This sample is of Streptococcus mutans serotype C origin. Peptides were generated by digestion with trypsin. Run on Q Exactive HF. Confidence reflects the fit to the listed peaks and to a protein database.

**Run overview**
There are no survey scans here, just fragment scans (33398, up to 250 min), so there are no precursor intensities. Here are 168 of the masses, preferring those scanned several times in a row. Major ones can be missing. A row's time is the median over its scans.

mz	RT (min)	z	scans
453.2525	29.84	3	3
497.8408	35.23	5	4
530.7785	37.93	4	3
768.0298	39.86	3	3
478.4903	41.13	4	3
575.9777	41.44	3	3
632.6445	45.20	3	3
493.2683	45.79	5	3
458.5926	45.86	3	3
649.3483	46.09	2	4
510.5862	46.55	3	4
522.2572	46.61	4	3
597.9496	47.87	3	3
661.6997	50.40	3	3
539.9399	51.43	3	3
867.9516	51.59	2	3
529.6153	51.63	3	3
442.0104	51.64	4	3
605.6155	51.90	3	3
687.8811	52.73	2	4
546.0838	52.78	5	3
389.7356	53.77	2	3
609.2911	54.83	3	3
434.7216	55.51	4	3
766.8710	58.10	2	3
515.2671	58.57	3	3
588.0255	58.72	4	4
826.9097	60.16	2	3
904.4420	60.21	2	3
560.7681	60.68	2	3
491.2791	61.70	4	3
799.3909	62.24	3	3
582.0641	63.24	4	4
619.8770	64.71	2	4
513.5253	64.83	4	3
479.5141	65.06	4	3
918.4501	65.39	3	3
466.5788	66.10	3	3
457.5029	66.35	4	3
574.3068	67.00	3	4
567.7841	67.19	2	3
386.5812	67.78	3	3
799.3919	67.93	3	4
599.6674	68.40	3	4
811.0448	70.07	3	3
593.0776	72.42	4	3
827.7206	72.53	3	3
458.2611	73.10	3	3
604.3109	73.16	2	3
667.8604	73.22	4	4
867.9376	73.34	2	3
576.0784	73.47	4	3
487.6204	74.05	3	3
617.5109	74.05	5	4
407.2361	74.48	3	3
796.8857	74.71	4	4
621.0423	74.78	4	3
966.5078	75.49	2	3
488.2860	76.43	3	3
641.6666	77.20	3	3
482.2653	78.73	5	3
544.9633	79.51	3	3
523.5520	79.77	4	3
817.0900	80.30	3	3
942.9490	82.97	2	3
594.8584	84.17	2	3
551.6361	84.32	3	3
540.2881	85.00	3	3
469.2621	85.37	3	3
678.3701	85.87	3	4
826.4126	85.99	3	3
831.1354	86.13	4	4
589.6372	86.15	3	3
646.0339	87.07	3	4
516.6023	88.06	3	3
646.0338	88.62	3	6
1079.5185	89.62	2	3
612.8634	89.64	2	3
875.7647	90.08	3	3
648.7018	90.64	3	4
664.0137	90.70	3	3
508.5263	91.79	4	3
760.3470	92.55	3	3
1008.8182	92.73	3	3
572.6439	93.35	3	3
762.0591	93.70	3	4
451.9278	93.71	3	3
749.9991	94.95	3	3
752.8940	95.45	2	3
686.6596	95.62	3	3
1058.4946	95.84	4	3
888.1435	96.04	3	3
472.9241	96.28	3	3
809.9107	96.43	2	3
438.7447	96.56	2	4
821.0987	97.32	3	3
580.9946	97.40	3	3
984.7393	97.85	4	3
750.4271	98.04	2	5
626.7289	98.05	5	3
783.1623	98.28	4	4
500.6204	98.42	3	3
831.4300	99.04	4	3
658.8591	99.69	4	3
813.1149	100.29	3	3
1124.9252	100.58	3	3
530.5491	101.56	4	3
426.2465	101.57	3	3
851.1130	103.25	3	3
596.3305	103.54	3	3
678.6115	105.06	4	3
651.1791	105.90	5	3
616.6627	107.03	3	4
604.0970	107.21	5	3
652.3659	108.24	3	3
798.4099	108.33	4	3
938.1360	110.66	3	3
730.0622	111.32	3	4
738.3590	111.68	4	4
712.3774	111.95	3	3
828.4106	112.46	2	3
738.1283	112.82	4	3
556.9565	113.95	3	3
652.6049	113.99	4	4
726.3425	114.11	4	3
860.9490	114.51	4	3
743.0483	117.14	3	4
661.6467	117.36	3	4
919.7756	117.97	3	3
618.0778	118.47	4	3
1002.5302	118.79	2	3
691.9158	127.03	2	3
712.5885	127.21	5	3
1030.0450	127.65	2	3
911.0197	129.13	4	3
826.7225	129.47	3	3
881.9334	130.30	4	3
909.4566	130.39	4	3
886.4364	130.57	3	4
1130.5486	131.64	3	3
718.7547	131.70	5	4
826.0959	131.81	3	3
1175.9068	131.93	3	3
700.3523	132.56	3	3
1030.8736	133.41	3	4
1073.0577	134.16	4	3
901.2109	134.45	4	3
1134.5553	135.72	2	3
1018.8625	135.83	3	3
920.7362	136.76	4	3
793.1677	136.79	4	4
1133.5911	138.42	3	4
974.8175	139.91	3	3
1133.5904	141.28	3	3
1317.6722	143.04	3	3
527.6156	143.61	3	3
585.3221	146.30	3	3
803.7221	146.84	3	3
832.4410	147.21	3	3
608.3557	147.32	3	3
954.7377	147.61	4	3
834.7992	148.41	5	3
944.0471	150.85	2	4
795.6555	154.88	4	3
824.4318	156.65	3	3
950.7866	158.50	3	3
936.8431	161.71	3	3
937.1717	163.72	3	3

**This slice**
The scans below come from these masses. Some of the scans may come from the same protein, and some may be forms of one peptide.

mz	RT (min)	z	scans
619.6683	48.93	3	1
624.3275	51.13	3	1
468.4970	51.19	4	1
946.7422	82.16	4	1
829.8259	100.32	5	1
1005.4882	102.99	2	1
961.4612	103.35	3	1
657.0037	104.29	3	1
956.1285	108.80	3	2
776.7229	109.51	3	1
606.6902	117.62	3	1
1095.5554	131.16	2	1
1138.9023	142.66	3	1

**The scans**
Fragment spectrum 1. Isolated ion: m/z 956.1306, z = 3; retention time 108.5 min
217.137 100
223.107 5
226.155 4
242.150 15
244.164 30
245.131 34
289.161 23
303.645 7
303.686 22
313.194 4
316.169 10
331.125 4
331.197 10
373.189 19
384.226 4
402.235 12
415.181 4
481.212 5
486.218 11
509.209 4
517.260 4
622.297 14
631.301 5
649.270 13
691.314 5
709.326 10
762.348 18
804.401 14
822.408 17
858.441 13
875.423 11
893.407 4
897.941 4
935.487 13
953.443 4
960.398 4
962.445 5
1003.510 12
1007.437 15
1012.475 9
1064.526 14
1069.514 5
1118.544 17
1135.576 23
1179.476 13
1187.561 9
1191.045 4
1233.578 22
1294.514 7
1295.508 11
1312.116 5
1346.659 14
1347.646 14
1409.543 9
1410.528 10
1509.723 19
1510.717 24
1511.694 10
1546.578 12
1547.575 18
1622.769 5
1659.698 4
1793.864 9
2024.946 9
ID: MIAGLEDITEGNLYIDDKLMNDASPK
Match probability: 99%
Also possible: -
Peak annotations:
244.164 y2
331.197 y3
402.235 y4
517.260 y5
631.301 y6
762.348 y7
875.423 y8
1003.510 y9
1118.544 y10
1233.578 y11
1346.659 y12
1509.723 y13
1793.864 y16
1012.475 y18 2+
1191.045 y21 2+
245.131 b2
316.169 b3
373.189 b4
1312.116 b24 2+
226.155 y2-H2O
384.226 y4-H2O
953.443 y17-NH3 2+
217.137 a2
242.150 IAG internal
415.181 GLED internal
1510.717 y13 M+1
Probably co-isolated: AANDHLSILEAWSYDDTPYLHDDGDNMINMDNR/4 at m/z 956.17, with y2 289.161, b5 509.209, y5 649.270, b7 709.326, b8 822.408, b9 935.487, y8 1007.437, b11 1135.576, y11 1294.514, y12 1409.543

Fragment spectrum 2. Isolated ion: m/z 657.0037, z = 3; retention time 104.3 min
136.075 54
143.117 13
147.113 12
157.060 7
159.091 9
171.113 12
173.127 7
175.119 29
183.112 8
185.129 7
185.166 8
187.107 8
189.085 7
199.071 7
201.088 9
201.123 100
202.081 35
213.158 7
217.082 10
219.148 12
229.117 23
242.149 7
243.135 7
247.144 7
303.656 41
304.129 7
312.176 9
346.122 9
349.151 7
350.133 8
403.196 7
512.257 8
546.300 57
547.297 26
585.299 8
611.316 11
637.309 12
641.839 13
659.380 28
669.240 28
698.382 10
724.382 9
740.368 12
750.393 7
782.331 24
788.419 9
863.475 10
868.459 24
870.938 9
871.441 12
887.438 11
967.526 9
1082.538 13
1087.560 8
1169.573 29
ID: DLSEELLSDVKEVAEHR
Match probability: 99%
Also possible: -
Peak annotations:
175.119 y1
312.176 y2
512.257 y4
611.316 y5
740.368 y6
868.459 y7
967.526 y8
1082.538 y9
1169.573 y10
585.299 y10 2+
641.839 y11 2+
698.382 y12 2+
870.938 y15 2+
229.117 b2
887.438 b8
201.123 a2
346.122 SEE internal
871.441 y15 2+ M+1
Probably co-isolated: SNFVLASSLKEVGKAVQLISTNTSK/4 at m/z 656.12, with y1 147.113, b2 202.081, b3 349.151, y6 637.309, y7 750.393, y8 863.475

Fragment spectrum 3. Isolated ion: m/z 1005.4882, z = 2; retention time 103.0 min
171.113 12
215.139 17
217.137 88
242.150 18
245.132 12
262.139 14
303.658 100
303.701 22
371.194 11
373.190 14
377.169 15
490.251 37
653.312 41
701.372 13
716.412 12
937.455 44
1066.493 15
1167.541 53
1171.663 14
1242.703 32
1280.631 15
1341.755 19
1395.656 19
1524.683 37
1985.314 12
Relative to scan 1, this peptide measures about 856.41 Da lighter. Recurring here: that scan's b2 and b4. Shifted by that mass: scan 1's y10 to 262.139 (y2 here), y11 to 377.169 (y3 here), y12 to 490.251 (y4 here), y13 to 653.312 (y5 here), y16 to 937.455 (y8 here).
ID: MIAGLEDITEGNLYIDDK
Match probability: 99%
Also possible: -
Peak annotations:
262.139 y2
377.169 y3
490.251 y4
653.312 y5
937.455 y8
1066.493 y9
1167.541 y10
1280.631 y11
1395.656 y12
1524.683 y13
245.132 b2
373.190 b4
217.137 a2
171.113 GL internal
215.139 IT internal
242.150 IAG internal
371.194 AGLE internal

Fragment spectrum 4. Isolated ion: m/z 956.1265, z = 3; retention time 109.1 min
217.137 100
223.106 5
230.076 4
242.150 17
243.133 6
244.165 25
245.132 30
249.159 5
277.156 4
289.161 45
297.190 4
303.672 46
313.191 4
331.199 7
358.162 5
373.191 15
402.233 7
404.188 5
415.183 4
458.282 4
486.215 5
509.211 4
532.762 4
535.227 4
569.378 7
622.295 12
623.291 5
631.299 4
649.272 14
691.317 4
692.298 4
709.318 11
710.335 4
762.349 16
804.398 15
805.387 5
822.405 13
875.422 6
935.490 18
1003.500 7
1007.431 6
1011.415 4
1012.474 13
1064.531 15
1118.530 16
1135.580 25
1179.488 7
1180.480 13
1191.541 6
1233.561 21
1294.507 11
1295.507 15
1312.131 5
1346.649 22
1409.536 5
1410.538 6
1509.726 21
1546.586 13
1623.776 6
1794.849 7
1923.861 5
Same precursor as scan 1. The peaks in common include scan 1's y6, y7, y8, y10, y11, y12, y13 and y18 2+.
ID: MIAGLEDITEGNLYIDDKLMNDASPK
Match probability: 90%
Also possible: -
Peak annotations:
244.165 y2
331.199 y3
402.233 y4
631.299 y6
762.349 y7
875.422 y8
1118.530 y10
1233.561 y11
1346.649 y12
1509.726 y13
1012.474 y18 2+
245.132 b2
373.191 b4
1312.131 b24 2+
313.191 y3-H2O
1003.500 y18-H2O 2+
217.137 a2
230.076 ND internal
242.150 IAG internal
243.133 LE internal
249.159 LY-CO internal
277.156 LY internal
358.162 LED internal
415.183 GLED internal
Probably co-isolated: AANDHLSILEAWSYDDTPYLHDDGDNMINMDNR/4 at m/z 956.17, with y2 289.161, y3 404.188, b5 509.211, y4 535.227, b6 622.295, y5 649.272, b8 822.405, b9 935.490, y8 1007.431, b10 1064.531, y10 1179.488, y11 1294.507, y12 1409.536, y13 1546.586

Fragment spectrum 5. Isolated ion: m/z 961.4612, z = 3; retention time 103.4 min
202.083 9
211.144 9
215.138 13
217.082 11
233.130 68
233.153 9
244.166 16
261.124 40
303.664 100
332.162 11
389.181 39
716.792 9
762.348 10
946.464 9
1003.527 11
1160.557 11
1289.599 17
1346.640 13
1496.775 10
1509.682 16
Relative to scan 1, the neutral mass is about 15.99 Da heavier. The peaks in common include that scan's y2, y7, y9 and y12. Moved by the same mass: scan 1's b2 to 261.124, b3 to 332.162, b4 to 389.181.
ID: M[Oxidation]IAGLEDITEGNLYIDDKLMNDASPK
Match probability: 90%
Also possible: -
Peak annotations:
244.166 y2
762.348 y7
1003.527 y9
1346.640 y12
261.124 b2
332.162 b3
389.181 b4
233.130 a2
215.138 IT internal

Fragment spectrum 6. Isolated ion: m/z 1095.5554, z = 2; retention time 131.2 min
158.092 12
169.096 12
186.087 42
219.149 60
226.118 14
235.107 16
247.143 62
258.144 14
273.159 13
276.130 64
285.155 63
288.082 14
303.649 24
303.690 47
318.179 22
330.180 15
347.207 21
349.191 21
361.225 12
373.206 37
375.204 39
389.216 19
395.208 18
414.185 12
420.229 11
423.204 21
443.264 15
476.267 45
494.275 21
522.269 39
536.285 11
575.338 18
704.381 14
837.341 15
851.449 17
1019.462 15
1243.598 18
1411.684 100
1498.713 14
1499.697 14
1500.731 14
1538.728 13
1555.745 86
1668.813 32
ID: FVAGFIGSPAMNFFEVTVEK
Match probability: 99%
Also possible: -
Peak annotations:
476.267 y4
575.338 y5
704.381 y6
851.449 y7
1243.598 y10
1411.684 y12
1498.713 y13
1555.745 y14
1668.813 y15
247.143 b2
318.179 b3
375.204 b4
522.269 b5
258.144 y2-H2O
1538.728 y14-NH3
219.149 a2
347.207 a4
494.275 a5
169.096 PA internal
389.216 AGFI internal

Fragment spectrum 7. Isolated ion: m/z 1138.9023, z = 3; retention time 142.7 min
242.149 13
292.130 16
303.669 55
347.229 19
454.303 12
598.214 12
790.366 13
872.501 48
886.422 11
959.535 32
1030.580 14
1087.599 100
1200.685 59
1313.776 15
ID: ITNPSNYLYFYDFGDYQIIGASPESLVSLK
Match probability: 90%
Also possible: -
Peak annotations:
347.229 y3
872.501 y8
959.535 y9
1030.580 y10
1087.599 y11
1200.685 y12
1313.776 y13
790.366 b7
886.422 b8-NH3
242.149 QI internal
292.130 YQ internal

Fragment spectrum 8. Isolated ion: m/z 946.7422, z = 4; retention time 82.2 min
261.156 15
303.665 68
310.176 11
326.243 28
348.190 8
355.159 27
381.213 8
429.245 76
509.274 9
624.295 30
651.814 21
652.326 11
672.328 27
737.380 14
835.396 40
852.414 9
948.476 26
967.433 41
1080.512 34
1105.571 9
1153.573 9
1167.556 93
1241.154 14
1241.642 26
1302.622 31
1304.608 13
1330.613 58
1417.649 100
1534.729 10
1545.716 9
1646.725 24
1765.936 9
ID: IVIMSATPN[Deamidated]PDKTGSIGRIEQIGTPQELYNEPANK isolated at M+1
Match probability: 40%
Also possible: IVIMSATPNPDKTGSIGRIEQ[Deamidated]IGTPQELYNEPANK isolated at M+1 (15%); IVIMSATPNPDKTGSIGRIEQIGTPQELYNEPANK isolated at M+2 (5%); another sequence or form (40%)
Deamidation and a 13C precursor both add about 1 Da.
Peak annotations for the leading candidate:
261.156 y2
429.245 y4
672.328 y6
835.396 y7
948.476 y8
1302.622 y11
651.814 y11 2+
326.243 b3
1105.571 b21 2+
737.380 b21 3+
1241.154 b24 2+
355.159 PQE internal

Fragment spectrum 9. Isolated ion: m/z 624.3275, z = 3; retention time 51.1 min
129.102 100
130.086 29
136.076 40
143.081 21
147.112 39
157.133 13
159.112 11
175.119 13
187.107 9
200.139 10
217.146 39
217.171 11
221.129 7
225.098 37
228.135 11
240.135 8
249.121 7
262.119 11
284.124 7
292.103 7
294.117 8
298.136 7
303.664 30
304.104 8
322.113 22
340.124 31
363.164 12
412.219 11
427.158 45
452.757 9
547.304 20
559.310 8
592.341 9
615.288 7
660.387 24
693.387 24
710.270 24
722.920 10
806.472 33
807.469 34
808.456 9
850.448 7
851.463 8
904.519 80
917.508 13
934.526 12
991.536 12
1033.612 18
ID: DSHSPGEKVQLTFNIAK
Match probability: 99%
Also possible: -
Peak annotations:
147.112 y1
592.341 y5
693.387 y6
806.472 y7
934.526 y8
1033.612 y9
722.920 y13 2+
340.124 b3
427.158 b4
710.270 b7
129.102 y1-H2O
130.086 y1-NH3
200.139 y2-H2O
917.508 y8-NH3
322.113 b3-H2O
284.124 PGE internal
363.164 TFN internal
412.219 PGEK internal
807.469 y7 M+1

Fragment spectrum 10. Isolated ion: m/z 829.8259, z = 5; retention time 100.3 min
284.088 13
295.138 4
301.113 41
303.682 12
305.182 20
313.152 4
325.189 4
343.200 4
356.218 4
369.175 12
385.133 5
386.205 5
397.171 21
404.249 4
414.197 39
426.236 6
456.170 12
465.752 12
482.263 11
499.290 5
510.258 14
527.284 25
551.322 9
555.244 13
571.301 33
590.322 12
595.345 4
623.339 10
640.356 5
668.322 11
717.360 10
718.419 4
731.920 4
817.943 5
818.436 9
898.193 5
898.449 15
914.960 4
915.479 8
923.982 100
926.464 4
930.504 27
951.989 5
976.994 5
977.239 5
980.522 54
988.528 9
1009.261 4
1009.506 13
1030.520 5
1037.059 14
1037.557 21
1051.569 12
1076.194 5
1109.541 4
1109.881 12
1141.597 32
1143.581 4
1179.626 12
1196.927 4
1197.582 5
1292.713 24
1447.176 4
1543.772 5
ID: IGATTIYVTHDQTEAMTLADRIVIMSATPNPDKTGSIGR
Match probability: 60%
Also possible: another sequence or form (40%)
Peak annotations:
590.322 y6
718.419 y7
930.504 y9
465.752 y9 2+
1141.597 y11
571.301 y11 2+
915.479 y26 3+
1109.541 y31 3+
1196.927 y33 3+
343.200 b4
1009.506 b19 2+
325.189 b4-H2O
426.236 b5-H2O
1109.881 y31 3+ M+1
Probably co-isolated: GNELIIPDGDAVIQSGDKIFVTGK/3 at m/z 829.45, with b3 301.113, y3 305.182, y4 404.249, b4 414.197, b5 527.284, y5 551.322, y12 1292.713

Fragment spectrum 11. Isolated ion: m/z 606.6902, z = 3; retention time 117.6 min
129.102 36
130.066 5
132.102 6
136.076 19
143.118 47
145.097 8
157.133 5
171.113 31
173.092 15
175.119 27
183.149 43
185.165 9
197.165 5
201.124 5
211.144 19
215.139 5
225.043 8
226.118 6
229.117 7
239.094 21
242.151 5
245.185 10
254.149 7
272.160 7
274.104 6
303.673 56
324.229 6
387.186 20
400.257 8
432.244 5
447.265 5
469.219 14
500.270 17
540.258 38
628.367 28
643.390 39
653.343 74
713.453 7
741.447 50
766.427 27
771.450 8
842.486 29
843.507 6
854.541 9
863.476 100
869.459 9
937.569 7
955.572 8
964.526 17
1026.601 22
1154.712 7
ID: KILSADILTPILAYMR
Match probability: 99%
Also possible: -
Peak annotations:
175.119 y1
469.219 y3
540.258 y4
653.343 y5
766.427 y6
863.476 y7
432.244 y7 2+
964.526 y8
628.367 b6
741.447 b7
854.541 b8
955.572 b9
937.569 b9-H2O
713.453 a7
183.149 PI-CO internal
201.124 LS internal
211.144 PI internal
215.139 LT internal
229.117 DI internal
254.149 LSA-H2O internal
272.160 LSA internal
274.104 SAD internal
324.229 PIL internal
387.186 LSAD internal
136.076 imm Y

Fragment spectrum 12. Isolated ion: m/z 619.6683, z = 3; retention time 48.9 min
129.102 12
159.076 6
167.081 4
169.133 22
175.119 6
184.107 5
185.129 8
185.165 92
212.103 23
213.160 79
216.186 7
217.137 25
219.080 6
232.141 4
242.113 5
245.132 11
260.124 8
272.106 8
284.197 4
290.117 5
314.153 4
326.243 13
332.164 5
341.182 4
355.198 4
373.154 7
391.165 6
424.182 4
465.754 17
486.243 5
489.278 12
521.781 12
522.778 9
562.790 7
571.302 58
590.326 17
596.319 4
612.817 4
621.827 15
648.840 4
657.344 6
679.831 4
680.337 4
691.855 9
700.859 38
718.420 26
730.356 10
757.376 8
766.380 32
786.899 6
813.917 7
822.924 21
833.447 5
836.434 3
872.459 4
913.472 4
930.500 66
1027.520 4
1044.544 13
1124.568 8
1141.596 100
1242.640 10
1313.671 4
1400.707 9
ID: IVIMSATPNPDKTGSIGR
Match probability: 99%
Also possible: -
Peak annotations:
175.119 y1
232.141 y2
489.278 y5
590.326 y6
718.420 y7
833.447 y8
930.500 y9
465.754 y9 2+
1044.544 y10
522.778 y10 2+
1141.596 y11
571.302 y11 2+
1242.640 y12
621.827 y12 2+
1313.671 y13
657.344 y13 2+
1400.707 y14
700.859 y14 2+
766.380 y15 2+
822.924 y16 2+
872.459 y17 2+
213.160 b2
326.243 b3
913.472 y9-NH3
1027.520 y10-NH3
1124.568 y11-NH3
562.790 y11-NH3 2+
612.817 y12-H2O 2+
691.855 y14-H2O 2+
757.376 y15-H2O 2+
813.917 y16-H2O 2+
185.165 a2
159.076 SA internal
184.107 PN-CO internal
212.103 PN internal
217.137 IM-CO internal
219.080 MS internal
242.113 SAT-H2O internal
245.132 IM internal
260.124 SAT internal
272.106 MSA-H2O internal
290.117 MSA internal
314.153 IMS-H2O internal
332.164 IMS internal
341.182 PDK internal
391.165 MSAT internal
424.182 PNPD internal

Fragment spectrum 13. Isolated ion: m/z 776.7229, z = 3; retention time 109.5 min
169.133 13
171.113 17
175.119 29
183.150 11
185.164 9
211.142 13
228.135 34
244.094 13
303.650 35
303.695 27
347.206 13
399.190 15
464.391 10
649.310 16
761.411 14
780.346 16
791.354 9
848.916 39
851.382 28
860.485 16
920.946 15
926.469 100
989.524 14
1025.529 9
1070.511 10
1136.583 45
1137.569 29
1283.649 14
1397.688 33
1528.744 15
ID: VAGFIGSPAMNFFEVTVEKER
Match probability: 99%
Also possible: -
Peak annotations:
175.119 y1
761.411 y6
860.485 y7
989.524 y8
1136.583 y9
1283.649 y10
1397.688 y11
1528.744 y12
848.916 y14 2+
920.946 y16 2+
171.113 b2
228.135 b3
1070.511 y19-H2O 2+

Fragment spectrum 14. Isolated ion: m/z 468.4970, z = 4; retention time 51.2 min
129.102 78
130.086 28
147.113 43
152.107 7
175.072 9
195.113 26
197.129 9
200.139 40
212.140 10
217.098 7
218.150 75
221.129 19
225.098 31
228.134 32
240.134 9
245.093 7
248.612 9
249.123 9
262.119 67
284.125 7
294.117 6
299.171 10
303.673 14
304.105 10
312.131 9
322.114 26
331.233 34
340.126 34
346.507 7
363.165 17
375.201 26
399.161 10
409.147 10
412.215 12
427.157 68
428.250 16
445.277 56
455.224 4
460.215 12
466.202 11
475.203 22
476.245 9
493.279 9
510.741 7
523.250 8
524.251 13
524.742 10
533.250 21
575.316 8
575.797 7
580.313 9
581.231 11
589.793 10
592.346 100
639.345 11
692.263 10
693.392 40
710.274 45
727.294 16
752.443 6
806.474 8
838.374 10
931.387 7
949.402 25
Same neutral mass as scan 9, in a different charge state and at about the same time. Recurring here: scan 9's b3, b4, b7, y1, y5, y6 and y7.
ID: DSHSPGEKVQLTFNIAK
Match probability: 99%
Also possible: -
Peak annotations:
147.113 y1
218.150 y2
331.233 y3
445.277 y4
592.346 y5
693.392 y6
806.474 y7
340.126 b3
427.157 b4
581.231 b6
710.274 b7
838.374 b8
533.250 b10 2+
589.793 b11 2+
129.102 y1-H2O
130.086 y1-NH3
200.139 y2-H2O
428.250 y4-NH3
575.316 y5-NH3
322.114 b3-H2O
409.147 b4-H2O
692.263 b7-H2O
460.215 b9-H2O 2+
524.251 b10-H2O 2+
524.742 b10-NH3 2+
175.072 a2
312.131 a3
399.161 a4
221.129 TF-CO internal
225.098 SH internal
228.134 VQ internal
249.123 TF internal
262.119 FN internal
284.125 PGE internal
299.171 NIA internal
363.165 TFN internal
375.201 FNI internal
639.345 PGEKVQ internal

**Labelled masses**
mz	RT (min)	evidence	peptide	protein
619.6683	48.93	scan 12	IVIMSATPNPDKTGSIGR	ugpC
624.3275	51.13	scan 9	DSHSPGEKVQLTFNIAK	ugpC
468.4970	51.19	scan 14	DSHSPGEKVQLTFNIAK	ugpC
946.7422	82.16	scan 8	IVIMSATPN[Deamidated]PDKTGSIGRIEQIGTPQELYNEPANK isolated at M+1 (only a guess)	ugpC, if the peptide is right
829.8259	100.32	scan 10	IGATTIYVTHDQTEAMTLADRIVIMSATPNPDKTGSIGR (uncertain)	ugpC, if the peptide is right
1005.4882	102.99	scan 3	MIAGLEDITEGNLYIDDK	ugpC
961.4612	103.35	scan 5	M[Oxidation]IAGLEDITEGNLYIDDKLMNDASPK	ugpC
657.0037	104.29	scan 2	DLSEELLSDVKEVAEHR	trpE
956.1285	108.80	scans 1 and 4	MIAGLEDITEGNLYIDDKLMNDASPK	ugpC
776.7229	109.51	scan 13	VAGFIGSPAMNFFEVTVEKER	ugpC
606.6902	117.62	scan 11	KILSADILTPILAYMR	trpE
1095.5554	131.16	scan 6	FVAGFIGSPAMNFFEVTVEK	ugpC
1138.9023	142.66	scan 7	ITNPSNYLYFYDFGDYQIIGASPESLVSLK	trpE

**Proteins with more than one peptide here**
- Scans 1, 3, 4, 5, 6, 9, 12, 13 and 14: 6 peptides of Sn-glycerol-3-phosphate ABC transporter ATP-binding protein UgpC (ugpC, A0AAX1K3J9). These scans cover residues 50-75, 206-223, 241-262 and 348-364 of its 377 residues. Scans 8 and 10 may belong here too.
- Scans 2, 7 and 11: 3 peptides of Anthranilate synthase component 1 (trpE, A0AAX1K1B5). These scans cover residues 4-19, 234-263 and 287-303 of its 453 residues.